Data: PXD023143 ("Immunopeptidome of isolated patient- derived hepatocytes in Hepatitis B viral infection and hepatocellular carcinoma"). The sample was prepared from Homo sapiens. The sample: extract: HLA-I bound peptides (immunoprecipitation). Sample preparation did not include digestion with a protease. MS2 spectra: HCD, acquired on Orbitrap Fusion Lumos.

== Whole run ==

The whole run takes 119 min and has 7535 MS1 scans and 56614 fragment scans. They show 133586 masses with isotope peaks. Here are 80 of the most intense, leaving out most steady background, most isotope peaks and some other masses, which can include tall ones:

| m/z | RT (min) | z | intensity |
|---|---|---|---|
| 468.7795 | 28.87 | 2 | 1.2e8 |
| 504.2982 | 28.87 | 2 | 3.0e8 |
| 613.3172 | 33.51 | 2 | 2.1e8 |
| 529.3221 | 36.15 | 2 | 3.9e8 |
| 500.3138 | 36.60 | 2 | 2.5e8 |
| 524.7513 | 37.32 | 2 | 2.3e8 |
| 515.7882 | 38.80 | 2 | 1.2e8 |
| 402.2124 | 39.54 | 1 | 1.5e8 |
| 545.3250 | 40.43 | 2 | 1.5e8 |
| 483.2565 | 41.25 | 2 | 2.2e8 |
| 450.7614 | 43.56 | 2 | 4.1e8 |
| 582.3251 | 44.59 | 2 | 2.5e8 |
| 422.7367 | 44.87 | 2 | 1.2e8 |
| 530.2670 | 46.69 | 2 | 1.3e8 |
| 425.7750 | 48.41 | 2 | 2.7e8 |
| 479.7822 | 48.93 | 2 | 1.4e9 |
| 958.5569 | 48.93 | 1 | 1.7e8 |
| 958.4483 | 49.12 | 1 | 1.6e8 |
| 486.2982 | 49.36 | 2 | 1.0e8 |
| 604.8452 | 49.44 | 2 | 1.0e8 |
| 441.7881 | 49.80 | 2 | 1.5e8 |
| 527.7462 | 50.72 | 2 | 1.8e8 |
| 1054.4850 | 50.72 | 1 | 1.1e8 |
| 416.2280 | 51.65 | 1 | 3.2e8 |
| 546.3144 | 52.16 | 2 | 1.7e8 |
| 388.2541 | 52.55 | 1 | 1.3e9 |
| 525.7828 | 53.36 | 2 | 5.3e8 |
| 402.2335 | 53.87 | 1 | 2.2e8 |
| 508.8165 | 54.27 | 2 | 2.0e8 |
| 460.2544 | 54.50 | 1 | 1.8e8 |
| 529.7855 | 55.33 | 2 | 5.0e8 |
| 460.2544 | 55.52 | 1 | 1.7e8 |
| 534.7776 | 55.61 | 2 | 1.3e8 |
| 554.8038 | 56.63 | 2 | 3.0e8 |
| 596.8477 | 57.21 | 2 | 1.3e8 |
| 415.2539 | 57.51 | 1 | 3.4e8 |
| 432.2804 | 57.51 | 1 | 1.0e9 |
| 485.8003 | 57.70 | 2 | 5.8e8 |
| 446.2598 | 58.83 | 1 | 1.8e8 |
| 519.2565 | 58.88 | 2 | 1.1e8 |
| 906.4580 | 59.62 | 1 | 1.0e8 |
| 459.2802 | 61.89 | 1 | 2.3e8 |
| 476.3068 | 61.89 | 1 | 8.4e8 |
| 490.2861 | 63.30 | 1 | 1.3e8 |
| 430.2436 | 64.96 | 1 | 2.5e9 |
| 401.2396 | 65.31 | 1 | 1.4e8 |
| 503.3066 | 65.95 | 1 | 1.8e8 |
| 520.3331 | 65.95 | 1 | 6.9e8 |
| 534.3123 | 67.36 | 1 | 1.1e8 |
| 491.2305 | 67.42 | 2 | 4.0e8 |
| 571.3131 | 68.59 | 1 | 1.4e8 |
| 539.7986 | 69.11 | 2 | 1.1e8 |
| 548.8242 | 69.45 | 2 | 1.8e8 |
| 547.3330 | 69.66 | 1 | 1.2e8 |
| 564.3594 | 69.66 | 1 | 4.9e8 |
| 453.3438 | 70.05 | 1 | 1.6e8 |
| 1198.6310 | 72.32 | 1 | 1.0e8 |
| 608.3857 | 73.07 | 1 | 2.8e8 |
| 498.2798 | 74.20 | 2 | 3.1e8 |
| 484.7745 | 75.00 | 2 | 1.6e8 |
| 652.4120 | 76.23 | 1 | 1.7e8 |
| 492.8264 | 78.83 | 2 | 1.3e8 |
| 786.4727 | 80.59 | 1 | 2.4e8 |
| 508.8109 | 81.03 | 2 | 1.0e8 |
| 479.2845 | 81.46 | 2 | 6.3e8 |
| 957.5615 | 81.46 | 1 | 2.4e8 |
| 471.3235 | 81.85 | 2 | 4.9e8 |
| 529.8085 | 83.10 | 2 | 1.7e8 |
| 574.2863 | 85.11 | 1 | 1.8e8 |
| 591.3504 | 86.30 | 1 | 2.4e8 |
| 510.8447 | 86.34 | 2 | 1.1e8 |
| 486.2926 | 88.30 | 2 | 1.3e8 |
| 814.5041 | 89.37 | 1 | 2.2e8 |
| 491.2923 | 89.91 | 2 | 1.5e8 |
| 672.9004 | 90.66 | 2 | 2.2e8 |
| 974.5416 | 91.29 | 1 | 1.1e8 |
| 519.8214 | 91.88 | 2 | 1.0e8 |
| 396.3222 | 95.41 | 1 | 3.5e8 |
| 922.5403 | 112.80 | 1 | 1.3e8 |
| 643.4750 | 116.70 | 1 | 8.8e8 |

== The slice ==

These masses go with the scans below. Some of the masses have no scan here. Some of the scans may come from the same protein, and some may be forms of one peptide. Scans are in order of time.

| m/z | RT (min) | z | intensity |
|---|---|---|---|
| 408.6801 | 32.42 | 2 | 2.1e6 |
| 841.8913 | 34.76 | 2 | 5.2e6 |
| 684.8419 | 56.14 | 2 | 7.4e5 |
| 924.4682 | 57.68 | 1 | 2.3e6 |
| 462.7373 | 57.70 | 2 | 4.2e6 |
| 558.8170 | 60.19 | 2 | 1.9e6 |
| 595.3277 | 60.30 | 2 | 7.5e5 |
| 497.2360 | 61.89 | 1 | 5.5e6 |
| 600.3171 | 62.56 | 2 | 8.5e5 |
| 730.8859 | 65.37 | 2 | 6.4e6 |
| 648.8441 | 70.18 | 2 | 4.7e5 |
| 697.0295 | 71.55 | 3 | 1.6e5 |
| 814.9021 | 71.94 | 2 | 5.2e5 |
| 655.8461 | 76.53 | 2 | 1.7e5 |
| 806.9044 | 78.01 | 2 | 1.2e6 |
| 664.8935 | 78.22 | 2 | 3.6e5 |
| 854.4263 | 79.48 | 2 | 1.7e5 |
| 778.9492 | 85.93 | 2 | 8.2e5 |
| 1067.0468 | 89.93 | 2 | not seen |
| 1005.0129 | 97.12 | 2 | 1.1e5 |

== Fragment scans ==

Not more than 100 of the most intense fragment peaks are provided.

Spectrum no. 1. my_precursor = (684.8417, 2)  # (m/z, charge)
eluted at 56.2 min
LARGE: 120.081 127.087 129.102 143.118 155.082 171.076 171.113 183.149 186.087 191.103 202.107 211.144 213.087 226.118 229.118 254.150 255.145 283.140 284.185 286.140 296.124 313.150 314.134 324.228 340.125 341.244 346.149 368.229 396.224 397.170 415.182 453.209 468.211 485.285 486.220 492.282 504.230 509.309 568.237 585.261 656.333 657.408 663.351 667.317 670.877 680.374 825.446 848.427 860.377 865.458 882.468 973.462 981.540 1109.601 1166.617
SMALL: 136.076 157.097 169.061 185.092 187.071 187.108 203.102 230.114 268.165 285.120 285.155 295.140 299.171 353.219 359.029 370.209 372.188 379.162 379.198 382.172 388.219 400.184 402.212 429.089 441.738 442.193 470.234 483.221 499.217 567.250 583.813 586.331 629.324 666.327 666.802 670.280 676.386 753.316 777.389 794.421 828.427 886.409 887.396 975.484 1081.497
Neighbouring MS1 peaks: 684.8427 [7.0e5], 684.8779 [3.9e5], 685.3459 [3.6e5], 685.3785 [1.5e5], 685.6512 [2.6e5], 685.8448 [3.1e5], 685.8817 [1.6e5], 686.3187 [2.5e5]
Suggested sequence: ANPIIGNGGAPDTTA, confident, 99%
Fragment annotation:
  169.06 b2-NH3
  186.09 b2
  191.10 y2
  226.12 internal-GAP
  255.15 a3
  283.14 b3
  285.16 internal-IGN
  296.12 internal-PDT-H2O
  314.13 internal-PDT
  324.23 internal-PII
  368.23 a4
  379.20 b4-NH3
  396.22 b4
  415.18 internal-PDTT
  486.22 y5-H2O
  492.28 b5-NH3
  504.23 y5
  509.31 b5
  663.35 b7-NH3
  680.37 b7
  777.39 b9-NH3
  794.42 b9
  848.43 b10-NH3
  860.38 y10
  865.46 b10
  973.46 y11

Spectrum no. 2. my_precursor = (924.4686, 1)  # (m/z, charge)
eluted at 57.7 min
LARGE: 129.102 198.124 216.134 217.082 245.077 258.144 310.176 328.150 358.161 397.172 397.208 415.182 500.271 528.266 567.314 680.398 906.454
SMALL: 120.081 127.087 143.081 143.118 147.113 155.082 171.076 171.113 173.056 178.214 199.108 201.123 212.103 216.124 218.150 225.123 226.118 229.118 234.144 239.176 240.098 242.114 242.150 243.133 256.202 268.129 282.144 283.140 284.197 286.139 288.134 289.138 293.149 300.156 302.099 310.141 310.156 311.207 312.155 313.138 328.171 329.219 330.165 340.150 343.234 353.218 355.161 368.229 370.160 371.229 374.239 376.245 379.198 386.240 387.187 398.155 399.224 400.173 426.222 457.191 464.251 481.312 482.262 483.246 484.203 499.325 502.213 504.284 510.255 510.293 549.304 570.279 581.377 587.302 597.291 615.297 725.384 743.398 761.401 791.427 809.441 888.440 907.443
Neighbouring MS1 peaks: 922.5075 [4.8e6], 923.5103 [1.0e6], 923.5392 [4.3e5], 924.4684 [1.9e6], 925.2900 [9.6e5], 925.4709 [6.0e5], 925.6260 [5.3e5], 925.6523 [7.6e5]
Suggested sequence: DELGLSKY, confident, 99%
Fragment annotation:
  143.12 internal-LG-CO
  171.11 internal-LG
  198.12 internal-SK-H2O
  201.12 internal-LS
  216.13 internal-SK
  217.08 a2
  225.12 internal-EL-H2O
  243.13 internal-EL
  245.08 b2
  258.14 internal-GLS
  282.14 internal-ELG-H2O
  284.20 internal-LGL
  300.16 internal-ELG
  310.18 y2
  311.21 internal-LSK-H2O
  329.22 internal-LSK
  330.17 a3
  358.16 b3
  371.23 internal-LGLS
  379.20 y3-H2O
  386.24 internal-GLSK
  387.19 a4
  397.17 b4-H2O
  397.21 y3
  415.18 b4
  500.27 a5
  510.26 b5-H2O
  510.29 y4
  528.27 b5
  549.30 y5-H2O
  567.31 y5
  587.30 a6
  597.29 b6-H2O
  615.30 b6
  680.40 y6
  725.38 b7-H2O
  743.40 b7
  791.43 y7-H2O
  809.44 y7
  906.45 precursor-H2O
  907.44 precursor-NH3

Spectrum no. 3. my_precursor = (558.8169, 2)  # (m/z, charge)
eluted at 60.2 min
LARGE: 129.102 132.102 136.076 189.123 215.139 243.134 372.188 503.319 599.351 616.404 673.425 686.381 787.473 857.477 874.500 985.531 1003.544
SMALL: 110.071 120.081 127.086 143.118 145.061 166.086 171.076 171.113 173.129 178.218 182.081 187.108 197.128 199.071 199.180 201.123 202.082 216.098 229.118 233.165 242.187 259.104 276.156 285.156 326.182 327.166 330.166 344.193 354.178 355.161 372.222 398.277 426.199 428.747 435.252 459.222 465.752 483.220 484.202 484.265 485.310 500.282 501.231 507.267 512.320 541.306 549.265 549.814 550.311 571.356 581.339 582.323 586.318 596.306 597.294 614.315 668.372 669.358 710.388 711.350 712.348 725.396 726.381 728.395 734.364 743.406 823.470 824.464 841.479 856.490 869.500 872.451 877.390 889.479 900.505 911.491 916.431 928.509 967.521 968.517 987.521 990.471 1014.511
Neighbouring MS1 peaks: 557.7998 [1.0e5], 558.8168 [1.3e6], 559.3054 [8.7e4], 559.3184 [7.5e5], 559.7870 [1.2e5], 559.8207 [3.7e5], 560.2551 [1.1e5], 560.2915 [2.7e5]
Suggested sequence: LESNGIKVSGL, confident, 99%
Fragment annotation:
  132.10 y1
  145.06 internal-SG
  171.11 y2-H2O
  187.11 internal-VS
  189.12 y2
  202.08 internal-SN
  215.14 a2
  242.19 internal-IK
  243.13 b2
  259.10 internal-SNG
  276.16 y3
  285.16 internal-NGI
  330.17 b3
  372.19 internal-SNGI
  372.22 internal-KVSG
  398.28 internal-GIKV
  426.20 b4-H2O
  428.75 y9-H2O²⁺
  483.22 b5-H2O
  484.20 b5-NH3
  484.27 b10-H2O²⁺
  485.31 y5-H2O
  501.23 b5
  503.32 y5
  549.81 precursor-H2O²⁺
  550.31 precursor-H2O²⁺ M+1
  586.32 a6
  596.31 b6-H2O
  597.29 b6-NH3
  614.32 b6
  616.40 y6
  673.43 y7
  787.47 y8
  823.47 b8-H2O
  841.48 b8
  856.49 y9-H2O
  857.48 y9-NH3
  874.50 y9
  911.49 b9-NH3
  928.51 b9
  967.52 b10-H2O
  968.52 b10-H2O M+1
  985.53 b10
  1003.54 y10

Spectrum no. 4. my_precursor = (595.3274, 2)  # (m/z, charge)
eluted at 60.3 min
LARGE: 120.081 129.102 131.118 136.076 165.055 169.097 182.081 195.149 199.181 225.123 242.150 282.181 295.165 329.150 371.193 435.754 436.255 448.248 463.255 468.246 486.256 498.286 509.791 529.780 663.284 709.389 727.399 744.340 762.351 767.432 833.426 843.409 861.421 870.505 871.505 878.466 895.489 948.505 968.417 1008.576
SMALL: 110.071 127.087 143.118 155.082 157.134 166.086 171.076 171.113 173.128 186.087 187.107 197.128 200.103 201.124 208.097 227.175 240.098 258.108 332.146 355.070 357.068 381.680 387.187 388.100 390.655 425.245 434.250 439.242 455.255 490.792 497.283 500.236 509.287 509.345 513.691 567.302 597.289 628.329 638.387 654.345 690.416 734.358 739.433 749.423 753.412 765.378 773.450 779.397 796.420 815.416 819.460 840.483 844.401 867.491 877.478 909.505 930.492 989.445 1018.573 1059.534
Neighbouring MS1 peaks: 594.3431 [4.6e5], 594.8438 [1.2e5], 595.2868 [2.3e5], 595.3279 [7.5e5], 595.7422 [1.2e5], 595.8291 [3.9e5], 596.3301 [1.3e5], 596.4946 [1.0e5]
Suggested sequence: LQEEKVPAIY, confident, 99%
Fragment annotation:
  136.08 immonium Y
  182.08 y1
  225.12 b2-NH3
  242.15 b2
  282.18 internal-PAI
  295.17 y2
  371.19 b3
  387.19 internal-EEK
  439.24 b8-H2O²⁺
  448.25 b8²⁺
  463.26 y4
  486.26 internal-EEKV
  500.24 b4
  529.78 y9-H2O²⁺
  628.33 b5
  690.42 y6
  709.39 b6-H2O
  727.40 b6
  819.46 y7
  867.49 a8
  877.48 b8-H2O
  878.47 b8-NH3
  895.49 b8
  930.49 y8-H2O
  948.51 y8
  1008.58 b9
  1059.53 y9-NH3

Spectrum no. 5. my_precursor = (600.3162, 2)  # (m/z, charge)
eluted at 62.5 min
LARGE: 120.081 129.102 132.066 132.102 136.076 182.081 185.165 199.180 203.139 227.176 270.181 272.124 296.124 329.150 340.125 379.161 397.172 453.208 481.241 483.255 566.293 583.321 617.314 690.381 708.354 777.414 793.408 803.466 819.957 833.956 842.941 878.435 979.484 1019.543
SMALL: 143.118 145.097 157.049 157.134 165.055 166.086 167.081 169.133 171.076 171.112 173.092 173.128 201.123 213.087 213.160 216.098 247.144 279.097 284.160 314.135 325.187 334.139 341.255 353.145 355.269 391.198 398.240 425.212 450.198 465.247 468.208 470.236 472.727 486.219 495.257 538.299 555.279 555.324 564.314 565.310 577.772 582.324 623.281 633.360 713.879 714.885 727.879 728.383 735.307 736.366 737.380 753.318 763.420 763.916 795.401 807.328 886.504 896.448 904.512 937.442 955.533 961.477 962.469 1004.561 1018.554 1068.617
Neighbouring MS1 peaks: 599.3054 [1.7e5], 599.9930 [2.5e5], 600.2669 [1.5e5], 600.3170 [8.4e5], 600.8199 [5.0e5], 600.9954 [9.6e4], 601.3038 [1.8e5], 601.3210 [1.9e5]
Suggested sequence: IIGNGGAPDTTAL, confident, 99%
Fragment annotation:
  132.10 y1
  199.18 a2
  203.14 y2
  227.18 b2
  398.24 b4
  495.26 b6-NH3
  555.32 a7
  565.31 b7-H2O
  566.29 b7-NH3
  583.32 b7
  617.31 y6
  795.40 b9
  878.44 b10-H2O
  896.45 b10
  979.48 b11-H2O

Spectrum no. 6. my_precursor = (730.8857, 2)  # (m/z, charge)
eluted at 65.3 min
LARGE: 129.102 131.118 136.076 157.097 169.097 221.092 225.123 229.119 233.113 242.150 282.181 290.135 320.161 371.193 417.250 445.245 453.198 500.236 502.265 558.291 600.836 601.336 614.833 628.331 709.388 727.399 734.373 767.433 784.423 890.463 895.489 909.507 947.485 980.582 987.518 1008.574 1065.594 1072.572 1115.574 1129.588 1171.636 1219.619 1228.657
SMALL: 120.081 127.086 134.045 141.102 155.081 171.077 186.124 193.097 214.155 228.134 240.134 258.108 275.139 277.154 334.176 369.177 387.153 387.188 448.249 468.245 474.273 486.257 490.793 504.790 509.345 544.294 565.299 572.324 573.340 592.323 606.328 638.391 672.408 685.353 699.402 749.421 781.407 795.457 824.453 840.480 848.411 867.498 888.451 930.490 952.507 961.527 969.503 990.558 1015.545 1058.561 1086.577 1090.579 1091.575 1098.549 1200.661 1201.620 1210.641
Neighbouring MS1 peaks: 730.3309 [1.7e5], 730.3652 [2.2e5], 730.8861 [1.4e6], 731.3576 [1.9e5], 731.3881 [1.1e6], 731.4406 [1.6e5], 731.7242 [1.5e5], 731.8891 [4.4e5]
Against scan 4, this peptide measures about 271.12 Da heavier. Recurring here: scan 4's b2, b3, b4, b5, b6, b8, b8²⁺ and b9. Shifted by that mass: that scan's y1 to 453.20 (y4 here), y4 to 734.37 (y7 here), y6 to 961.53 (y9 here), y7 to 1090.58 (y10 here), y8 to 1219.62 (y11 here).
Suggested sequence: LQEEKVPAIYGVD, confident, 99%
Fragment annotation:
  129.10 internal-GV-CO
  134.05 y1
  136.08 immonium Y
  141.10 internal-PA-CO
  157.10 internal-GV
  169.10 internal-PA
  193.10 internal-YG-CO
  214.16 a2
  221.09 internal-YG
  225.12 b2-NH3
  233.11 y2
  242.15 b2
  258.11 internal-QE
  277.15 internal-IY
  282.18 internal-PAI
  290.14 y3
  320.16 internal-YGV
  334.18 internal-IYG
  369.18 internal-EEK-H2O
  371.19 b3
  387.15 internal-QEE
  387.19 internal-EEK
  445.25 internal-PAIY
  448.25 b8²⁺
  453.20 y4
  486.26 internal-EEKV
  500.24 b4
  502.27 internal-PAIYG
  504.79 b9²⁺
  601.34 internal-PAIYGV
  614.83 b11²⁺
  628.33 b5
  699.40 a6
  709.39 b6-H2O
  727.40 b6
  734.37 y7
  824.45 b7
  867.50 a8
  895.49 b8
  961.53 y9
  980.58 a9
  990.56 b9-H2O
  1008.57 b9
  1072.57 y10-H2O
  1090.58 y10
  1091.58 y10 M+1
  1171.64 b10
  1200.66 a11
  1201.62 y11-H2O
  1210.64 b11-H2O
  1219.62 y11
  1228.66 b11

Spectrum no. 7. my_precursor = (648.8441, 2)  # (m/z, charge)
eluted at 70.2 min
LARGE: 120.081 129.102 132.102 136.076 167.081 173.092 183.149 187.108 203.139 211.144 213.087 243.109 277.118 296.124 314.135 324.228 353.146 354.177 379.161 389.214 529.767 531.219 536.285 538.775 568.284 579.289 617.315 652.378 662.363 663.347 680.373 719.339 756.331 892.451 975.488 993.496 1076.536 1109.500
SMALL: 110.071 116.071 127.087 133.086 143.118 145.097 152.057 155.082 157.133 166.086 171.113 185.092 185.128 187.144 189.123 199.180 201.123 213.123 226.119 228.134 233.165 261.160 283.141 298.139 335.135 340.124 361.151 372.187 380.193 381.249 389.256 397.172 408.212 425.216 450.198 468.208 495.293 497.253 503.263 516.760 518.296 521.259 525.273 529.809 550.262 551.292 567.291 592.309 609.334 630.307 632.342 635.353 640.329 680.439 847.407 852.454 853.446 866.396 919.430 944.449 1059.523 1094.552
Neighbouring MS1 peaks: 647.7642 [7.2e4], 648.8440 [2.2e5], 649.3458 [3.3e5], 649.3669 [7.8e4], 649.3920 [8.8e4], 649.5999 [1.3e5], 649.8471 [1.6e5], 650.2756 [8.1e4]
Relative to scan 5, the neutral mass is about 97.06 Da heavier. The peaks in common include scan 5's y1, y2 and y6. Moved by the same mass: that scan's b2 to 324.23 (b3 here), b4 to 495.29 (b5 here), b7 to 680.37 (b8 here), b9 to 892.45 (b10 here), b10 to 993.50 (b11 here).
Suggested sequence: PIIGNGGAPDTTAL, confident, 99%
Fragment annotation:
  132.10 y1
  183.15 a2
  185.13 y2-H2O
  203.14 y2
  211.14 b2
  226.12 internal-GAP
  283.14 internal-GGAP
  296.12 internal-PDT-H2O
  314.14 internal-PDT
  324.23 b3
  381.25 b4
  495.29 b5
  592.31 b7-NH3
  609.33 b7
  617.32 y6
  640.33 precursor-NH3²⁺
  652.38 a8
  662.36 b8-H2O
  663.35 b8-NH3
  680.37 b8
  892.45 b10
  975.49 b11-H2O
  993.50 b11
  1076.54 b12-H2O
  1094.55 b12

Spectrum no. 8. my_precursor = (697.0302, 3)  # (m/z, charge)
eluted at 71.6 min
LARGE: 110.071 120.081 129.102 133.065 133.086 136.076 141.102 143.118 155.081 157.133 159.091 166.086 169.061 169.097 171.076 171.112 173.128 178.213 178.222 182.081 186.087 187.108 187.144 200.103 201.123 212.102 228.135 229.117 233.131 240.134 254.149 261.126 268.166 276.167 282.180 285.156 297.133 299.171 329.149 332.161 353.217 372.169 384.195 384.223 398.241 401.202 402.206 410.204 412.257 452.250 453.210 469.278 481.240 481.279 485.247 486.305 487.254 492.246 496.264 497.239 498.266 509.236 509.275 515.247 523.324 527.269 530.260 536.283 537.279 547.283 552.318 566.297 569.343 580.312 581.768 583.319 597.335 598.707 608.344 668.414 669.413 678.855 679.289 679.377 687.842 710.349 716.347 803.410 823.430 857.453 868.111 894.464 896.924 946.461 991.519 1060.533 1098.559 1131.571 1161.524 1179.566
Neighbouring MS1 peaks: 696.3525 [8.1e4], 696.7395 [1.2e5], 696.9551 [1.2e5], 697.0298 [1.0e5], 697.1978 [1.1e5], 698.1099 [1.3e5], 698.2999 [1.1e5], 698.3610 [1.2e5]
Suggested sequence: GQWLQEEKVPAIYGVDTR, confident, 99%
Fragment annotation:
  136.08 immonium Y
  159.09 immonium W
  169.06 b2-NH3
  186.09 b2
  268.17 internal-VPA
  276.17 y2
  282.18 internal-PAI
  372.17 b3
  485.25 b4
  487.25 y9-H2O²⁺
  496.26 y9²⁺
  515.25 internal-QEEK
  530.26 y5-NH3
  537.28 y10-NH3²⁺
  547.28 y5
  710.35 y6
  823.43 y7
  894.46 y8
  991.52 y9
  1098.56 b9

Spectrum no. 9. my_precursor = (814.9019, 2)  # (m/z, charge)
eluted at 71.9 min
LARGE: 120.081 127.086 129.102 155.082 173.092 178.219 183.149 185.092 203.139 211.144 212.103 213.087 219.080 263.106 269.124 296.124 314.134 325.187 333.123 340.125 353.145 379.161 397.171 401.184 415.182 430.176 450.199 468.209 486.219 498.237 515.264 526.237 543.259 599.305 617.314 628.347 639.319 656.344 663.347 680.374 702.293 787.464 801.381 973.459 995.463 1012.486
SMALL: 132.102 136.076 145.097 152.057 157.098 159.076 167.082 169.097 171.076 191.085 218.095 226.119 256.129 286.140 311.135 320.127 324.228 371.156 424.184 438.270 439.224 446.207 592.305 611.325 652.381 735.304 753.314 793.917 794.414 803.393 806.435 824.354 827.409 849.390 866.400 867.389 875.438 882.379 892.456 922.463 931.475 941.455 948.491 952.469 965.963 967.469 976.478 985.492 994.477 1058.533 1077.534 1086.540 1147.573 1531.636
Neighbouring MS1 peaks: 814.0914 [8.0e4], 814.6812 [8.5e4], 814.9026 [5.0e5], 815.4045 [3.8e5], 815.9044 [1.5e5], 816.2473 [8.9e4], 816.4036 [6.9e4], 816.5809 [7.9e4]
Against scan 7, the neutral mass is about 332.12 Da heavier. The peaks in common include that scan's y1, y2 and y6. Moved by the same mass: scan 7's b2 to 543.26 (b5 here), b3 to 656.34 (b6 here), b5 to 827.41 (b8 here), b7 to 941.46 (b10 here), b8 to 1012.49 (b11 here).
Suggested sequence: M[Oxidation]ANPIIGNGGAPDTTAL, confident, 99%
Fragment annotation:
  132.10 y1
  145.10 internal-TA-CO
  155.08 b2-CH4SO
  169.10 internal-AP
  173.09 internal-TA
  183.15 internal-PI-CO
  185.09 internal-PD-CO
  191.09 a2
  203.14 y2
  211.14 internal-PI
  212.10 internal-NP
  213.09 internal-PD
  219.08 b2
  226.12 internal-GAP
  269.12 b3-CH4SO
  296.12 internal-PDT-H2O
  314.13 internal-PDT
  324.23 internal-PII
  325.19 internal-NPI
  333.12 b3
  415.18 internal-PDTT
  430.18 b4
  438.27 internal-NPII
  486.22 internal-PDTTA
  515.26 a5
  526.24 b5-NH3
  543.26 b5
  599.31 y6-H2O
  617.31 y6
  628.35 a6
  639.32 b6-NH3
  656.34 b6
  827.41 b8
  941.46 b10
  948.49 b11-CH4SO
  973.46 y11
  994.48 b11-H2O
  995.46 b11-NH3
  1012.49 b11
  1086.54 y12

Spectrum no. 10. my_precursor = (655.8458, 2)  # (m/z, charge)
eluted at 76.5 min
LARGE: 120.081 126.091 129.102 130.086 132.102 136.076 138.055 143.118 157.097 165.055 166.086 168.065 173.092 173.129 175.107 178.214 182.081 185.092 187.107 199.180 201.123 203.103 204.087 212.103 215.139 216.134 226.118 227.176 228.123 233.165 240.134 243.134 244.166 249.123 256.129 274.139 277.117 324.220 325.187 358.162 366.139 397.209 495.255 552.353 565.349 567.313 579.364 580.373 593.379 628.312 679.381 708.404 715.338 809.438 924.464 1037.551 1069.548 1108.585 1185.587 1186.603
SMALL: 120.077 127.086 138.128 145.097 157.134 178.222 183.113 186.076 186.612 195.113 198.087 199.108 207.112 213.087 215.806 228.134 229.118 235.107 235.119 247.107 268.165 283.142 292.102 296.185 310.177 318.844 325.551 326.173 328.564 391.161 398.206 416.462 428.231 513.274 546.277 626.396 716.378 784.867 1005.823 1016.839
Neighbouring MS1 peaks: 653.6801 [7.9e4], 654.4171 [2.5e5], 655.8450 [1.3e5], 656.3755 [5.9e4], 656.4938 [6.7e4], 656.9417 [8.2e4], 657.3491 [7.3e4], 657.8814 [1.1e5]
Compared with scan 2, the neutral mass is about 386.22 Da heavier. The peaks in common include that scan's y2, y3, y5 and y7.
Suggested sequence: TTALDELGLSKY, confident, 99%
Fragment annotation:
  136.08 immonium Y
  175.11 a2
  182.08 y1
  185.09 b2-H2O
  203.10 b2
  256.13 b3-H2O
  274.14 b3
  310.18 y2
  358.16 internal-LDE
  397.21 y3
  567.31 y5
  809.44 y7
  924.46 y8
  1037.55 y9
  1108.59 y10

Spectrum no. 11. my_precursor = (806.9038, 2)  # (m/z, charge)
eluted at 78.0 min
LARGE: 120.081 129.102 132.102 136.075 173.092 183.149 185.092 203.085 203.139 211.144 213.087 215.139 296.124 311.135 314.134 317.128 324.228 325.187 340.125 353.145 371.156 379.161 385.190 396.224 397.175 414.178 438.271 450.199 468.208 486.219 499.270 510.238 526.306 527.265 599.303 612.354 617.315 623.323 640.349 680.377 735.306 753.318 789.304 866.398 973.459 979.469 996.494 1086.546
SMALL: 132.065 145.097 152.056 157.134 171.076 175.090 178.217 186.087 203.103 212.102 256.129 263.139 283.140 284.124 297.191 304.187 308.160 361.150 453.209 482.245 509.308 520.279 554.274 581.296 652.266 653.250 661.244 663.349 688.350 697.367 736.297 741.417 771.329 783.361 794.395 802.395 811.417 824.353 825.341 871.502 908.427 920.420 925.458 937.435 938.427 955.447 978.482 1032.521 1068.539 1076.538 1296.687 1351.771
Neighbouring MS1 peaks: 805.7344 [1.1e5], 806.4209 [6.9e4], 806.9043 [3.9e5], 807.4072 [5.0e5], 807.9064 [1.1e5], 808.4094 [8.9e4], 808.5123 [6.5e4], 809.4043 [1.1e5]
Against scan 9, this peptide measures about 16.00 Da lighter. The peaks in common include that scan's y1, y2, y6, y11 and y12. Shifted by that mass: that scan's b2 to 203.09, b3 to 317.13, b4 to 414.18, b5 to 527.27, b6 to 640.35.
Suggested sequence: MANPIIGNGGAPDTTAL, confident, 99%
Fragment annotation:
  132.10 y1
  145.10 internal-TA-CO
  173.09 internal-TA
  175.09 a2
  183.15 internal-PI-CO
  185.09 internal-PD-CO
  186.09 internal-AN
  203.09 b2
  203.10 internal-TT
  203.14 y2
  211.14 internal-PI
  212.10 internal-NP
  213.09 internal-PD
  283.14 internal-ANP
  284.12 internal-APD
  296.12 internal-PDT-H2O
  304.19 y3
  314.13 internal-PDT
  317.13 b3
  324.23 internal-PII
  325.19 internal-NPI
  396.22 internal-ANPI
  414.18 b4
  438.27 internal-NPII
  486.22 internal-PDTTA
  499.27 a5
  510.24 b5-NH3
  527.27 b5
  599.30 y6-H2O
  612.35 a6
  617.32 y6
  623.32 b6-NH3
  640.35 b6
  688.35 y7
  697.37 b7
  794.40 b8-NH3
  802.40 y9
  811.42 b8
  908.43 b10-NH3
  925.46 b10
  955.45 y11-H2O
  973.46 y11
  978.48 b11-H2O
  979.47 b11-NH3
  996.49 b11
  1068.54 y12-H2O
  1086.55 y12
  1296.69 y14

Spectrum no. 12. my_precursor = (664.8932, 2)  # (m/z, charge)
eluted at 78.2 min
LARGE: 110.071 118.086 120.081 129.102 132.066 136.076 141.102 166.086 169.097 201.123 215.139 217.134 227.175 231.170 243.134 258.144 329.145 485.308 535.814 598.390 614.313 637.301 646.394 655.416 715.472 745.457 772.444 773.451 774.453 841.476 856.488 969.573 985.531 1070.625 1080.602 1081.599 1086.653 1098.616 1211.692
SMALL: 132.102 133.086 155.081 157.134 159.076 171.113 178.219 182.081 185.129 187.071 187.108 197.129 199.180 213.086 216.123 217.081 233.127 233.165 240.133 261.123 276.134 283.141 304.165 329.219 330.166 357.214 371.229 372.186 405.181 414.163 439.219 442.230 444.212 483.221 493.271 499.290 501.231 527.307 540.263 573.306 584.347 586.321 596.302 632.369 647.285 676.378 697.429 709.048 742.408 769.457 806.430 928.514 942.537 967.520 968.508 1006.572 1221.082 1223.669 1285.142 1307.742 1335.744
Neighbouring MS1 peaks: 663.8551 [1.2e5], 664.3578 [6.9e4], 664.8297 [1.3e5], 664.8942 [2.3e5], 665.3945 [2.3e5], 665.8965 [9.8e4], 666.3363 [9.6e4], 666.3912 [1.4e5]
Compared with scan 3, the neutral mass is about 212.15 Da heavier. Shared peaks include that scan's b2, b3, b5, b6, b8, b9 and b10. Moved by the same mass: that scan's y5 to 715.47 (y7 here), y9 to 1086.65 (y11 here).
Suggested sequence: LESNGIKVSGLLV, confident, 99%
Fragment annotation:
  118.09 y1
  215.14 a2
  231.17 y2
  240.13 internal-SGL-H2O
  243.13 b2
  258.14 internal-SGL
  330.17 b3
  357.21 internal-VSGL
  371.23 internal-SGLL
  372.19 internal-SNGI
  444.21 b4
  483.22 b5-H2O
  493.27 b10²⁺
  501.23 b5
  586.32 a6
  596.30 b6-H2O
  614.31 b6
  715.47 y7
  742.41 b7
  841.48 b8
  928.51 b9
  967.52 b10-H2O
  968.51 b10-NH3
  985.53 b10
  1070.63 a11
  1080.60 b11-H2O
  1081.60 b11-NH3
  1086.65 y11
  1098.62 b11
  1211.69 b12

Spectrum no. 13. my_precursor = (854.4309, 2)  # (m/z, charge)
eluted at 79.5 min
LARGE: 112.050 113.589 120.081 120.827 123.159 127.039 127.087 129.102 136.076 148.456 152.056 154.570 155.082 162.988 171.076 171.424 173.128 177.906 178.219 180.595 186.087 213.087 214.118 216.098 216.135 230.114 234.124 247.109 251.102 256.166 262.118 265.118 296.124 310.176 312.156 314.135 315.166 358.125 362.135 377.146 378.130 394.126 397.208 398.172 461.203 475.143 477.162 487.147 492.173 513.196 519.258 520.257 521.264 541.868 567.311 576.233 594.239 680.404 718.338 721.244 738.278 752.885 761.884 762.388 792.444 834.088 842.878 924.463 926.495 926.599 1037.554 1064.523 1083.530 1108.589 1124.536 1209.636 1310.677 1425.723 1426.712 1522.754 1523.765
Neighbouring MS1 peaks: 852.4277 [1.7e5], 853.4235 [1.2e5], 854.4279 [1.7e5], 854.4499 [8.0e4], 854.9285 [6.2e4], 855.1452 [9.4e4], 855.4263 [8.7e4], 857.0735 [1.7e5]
Compared with scan 10, this peptide measures about 397.17 Da heavier. Shared peaks include that scan's y2, y3, y5, y8, y9 and y10.
Suggested sequence: GGAPDTTALDELGLSKY, fairly confident, 90%
Fragment annotation:
  136.08 immonium Y
  186.09 b3
  296.12 internal-PDT-H2O
  310.18 y2
  314.14 internal-PDT
  397.21 y3
  398.17 b5
  567.31 y5
  680.40 y6
  752.89 y14-H2O²⁺
  761.88 y14²⁺
  762.39 y14²⁺ M+1
  924.46 y8
  1037.55 y9
  1108.59 y10
  1209.64 y11
  1310.68 y12
  1425.72 y13
  1522.75 y14
  1523.77 y14 M+1

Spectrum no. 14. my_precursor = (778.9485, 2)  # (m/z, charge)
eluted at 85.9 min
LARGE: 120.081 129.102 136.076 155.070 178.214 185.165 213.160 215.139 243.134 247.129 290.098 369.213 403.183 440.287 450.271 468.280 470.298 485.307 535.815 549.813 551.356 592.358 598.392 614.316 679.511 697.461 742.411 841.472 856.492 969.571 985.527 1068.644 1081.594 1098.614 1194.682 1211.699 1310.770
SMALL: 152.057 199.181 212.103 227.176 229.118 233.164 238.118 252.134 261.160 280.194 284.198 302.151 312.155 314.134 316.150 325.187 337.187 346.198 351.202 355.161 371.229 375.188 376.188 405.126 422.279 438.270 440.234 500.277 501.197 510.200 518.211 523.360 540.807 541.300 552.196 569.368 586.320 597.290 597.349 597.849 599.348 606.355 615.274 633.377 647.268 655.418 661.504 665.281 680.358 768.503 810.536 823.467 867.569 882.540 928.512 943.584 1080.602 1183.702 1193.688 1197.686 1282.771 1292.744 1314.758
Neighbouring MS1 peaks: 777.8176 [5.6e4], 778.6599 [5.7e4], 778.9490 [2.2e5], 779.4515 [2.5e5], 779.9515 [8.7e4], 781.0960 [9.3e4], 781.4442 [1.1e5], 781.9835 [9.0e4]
Against scan 12, the neutral mass is about 228.11 Da heavier. Recurring here: that scan's b2, b6, b7, b8, b9, b10, b11 and b12. Shifted by that mass: that scan's y1 to 346.20 (y3 here), y7 to 943.58 (y9 here), y11 to 1314.76 (y13 here).
Suggested sequence: LESNGIKVSGLLVLD, confident, 99%
Fragment annotation:
  185.17 internal-LV-CO
  199.18 internal-LL-CO
  213.16 internal-LV
  215.14 a2
  227.18 internal-LL
  229.12 y2-H2O
  243.13 b2
  247.13 y2
  284.20 internal-GLL
  312.16 b3-H2O
  346.20 y3
  371.23 internal-SGLL
  540.81 b11-H2O²⁺
  541.30 b11-NH3²⁺
  549.81 b11²⁺
  586.32 a6
  597.29 b6-NH3
  597.35 b12-H2O²⁺
  597.85 b12-H2O²⁺ M+1
  606.36 b12²⁺
  614.32 b6
  742.41 b7
  823.47 b8-H2O
  841.47 b8
  928.51 b9
  943.58 y9
  985.53 b10
  1080.60 b11-H2O
  1081.59 b11-NH3
  1098.61 b11
  1183.70 a12
  1193.69 b12-H2O
  1194.68 b12-NH3
  1211.70 b12
  1282.77 a13
  1310.77 b13
  1314.76 y13

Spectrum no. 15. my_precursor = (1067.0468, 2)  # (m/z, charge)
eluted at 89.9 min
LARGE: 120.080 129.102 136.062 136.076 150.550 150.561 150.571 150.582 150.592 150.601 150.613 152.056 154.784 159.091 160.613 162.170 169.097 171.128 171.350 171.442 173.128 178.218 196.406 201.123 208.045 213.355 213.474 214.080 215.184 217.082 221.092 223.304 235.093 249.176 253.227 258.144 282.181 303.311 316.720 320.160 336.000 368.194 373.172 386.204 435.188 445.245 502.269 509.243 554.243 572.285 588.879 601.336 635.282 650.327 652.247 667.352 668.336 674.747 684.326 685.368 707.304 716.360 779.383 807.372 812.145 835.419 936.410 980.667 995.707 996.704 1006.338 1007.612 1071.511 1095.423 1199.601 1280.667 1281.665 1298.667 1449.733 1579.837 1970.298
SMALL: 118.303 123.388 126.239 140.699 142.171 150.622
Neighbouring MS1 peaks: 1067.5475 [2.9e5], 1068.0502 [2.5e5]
Suggested sequence: SLGQWLQEEKVPAIYGVDT, confident, 99%
Fragment annotation:
  136.08 immonium Y
  159.09 immonium W
  173.13 a2
  201.12 b2
  217.08 y2-H2O
  235.09 y2
  258.14 b3
  282.18 internal-PAI
  320.16 internal-YGV
  368.19 b4-H2O
  373.17 y4-H2O
  386.20 b4
  435.19 internal-YGVD
  445.25 internal-PAIY
  554.24 y5
  572.29 b5
  601.34 internal-PAIYGV
  667.35 b6-H2O
  668.34 b6-NH3
  685.37 b6
  716.36 y13-NH3²⁺
  835.42 y8
  1071.51 b9
  1199.60 b10
  1280.67 b11-H2O
  1281.67 b11-NH3
  1298.67 b11
  1449.73 b13-NH3
  1579.84 b14

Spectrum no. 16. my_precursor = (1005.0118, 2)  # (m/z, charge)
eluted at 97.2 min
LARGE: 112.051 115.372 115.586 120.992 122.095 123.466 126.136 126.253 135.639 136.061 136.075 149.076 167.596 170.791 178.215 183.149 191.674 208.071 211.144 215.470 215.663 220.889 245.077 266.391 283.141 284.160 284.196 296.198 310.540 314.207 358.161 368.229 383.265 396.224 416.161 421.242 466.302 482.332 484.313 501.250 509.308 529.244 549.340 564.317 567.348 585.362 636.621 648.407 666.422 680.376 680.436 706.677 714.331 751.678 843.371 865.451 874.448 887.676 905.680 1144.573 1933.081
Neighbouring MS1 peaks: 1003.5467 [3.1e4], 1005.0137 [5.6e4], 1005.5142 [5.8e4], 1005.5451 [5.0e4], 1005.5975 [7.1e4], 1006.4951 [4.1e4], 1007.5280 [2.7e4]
Compared with scan 1, this peptide measures about 640.34 Da heavier. The peaks in common include that scan's b3, b4, b5, b7 and b10. Moved by the same mass: scan 1's y5 to 1144.57 (y11 here).
Suggested sequence: ANPIIGNGGAPDTTALDELGL, fairly confident, 90%
Fragment annotation:
  283.14 b3
  284.20 y3-H2O
  368.23 a4
  396.22 b4
  509.31 b5
  680.38 b7
  865.45 b10
  1144.57 y11

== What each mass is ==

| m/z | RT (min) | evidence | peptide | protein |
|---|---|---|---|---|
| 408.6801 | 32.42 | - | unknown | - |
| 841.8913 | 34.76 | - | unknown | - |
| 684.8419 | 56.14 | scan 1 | ANPIIGNGGAPDTTA | CPS1 |
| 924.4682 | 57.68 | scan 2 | DELGLSKY | CPS1 |
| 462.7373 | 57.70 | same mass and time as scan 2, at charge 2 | DELGLSKY | CPS1 |
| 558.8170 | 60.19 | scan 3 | LESNGIKVSGL | CPS1 |
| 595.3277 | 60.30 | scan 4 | LQEEKVPAIY | CPS1 |
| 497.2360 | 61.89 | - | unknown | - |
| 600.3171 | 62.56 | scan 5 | IIGNGGAPDTTAL | CPS1 |
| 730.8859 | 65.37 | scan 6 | LQEEKVPAIYGVD | CPS1 |
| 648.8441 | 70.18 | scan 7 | PIIGNGGAPDTTAL | CPS1 |
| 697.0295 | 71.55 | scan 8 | GQWLQEEKVPAIYGVDTR | CPS1 |
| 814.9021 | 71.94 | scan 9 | M[Oxidation]ANPIIGNGGAPDTTAL | CPS1 |
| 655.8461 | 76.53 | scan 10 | TTALDELGLSKY | CPS1 |
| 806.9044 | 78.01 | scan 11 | MANPIIGNGGAPDTTAL | CPS1 |
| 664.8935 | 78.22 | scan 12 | LESNGIKVSGLLV | CPS1 |
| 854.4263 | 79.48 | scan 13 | GGAPDTTALDELGLSKY | CPS1 |
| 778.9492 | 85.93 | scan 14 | LESNGIKVSGLLVLD | CPS1 |
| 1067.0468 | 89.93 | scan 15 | SLGQWLQEEKVPAIYGVDT | CPS1 |
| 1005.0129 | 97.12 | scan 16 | ANPIIGNGGAPDTTALDELGL | CPS1 |

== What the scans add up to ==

- Scans 1, 2, 3, 4, 5, 6, 7, 8, 9, 10, 11, 12, 13, 14, 15 and 16: 15 peptides of Carbamoyl-phosphate synthase [ammonia], mitochondrial (CPS1, P31327). These scans cover residues 96-135 and 148-167 of its 1500 residues.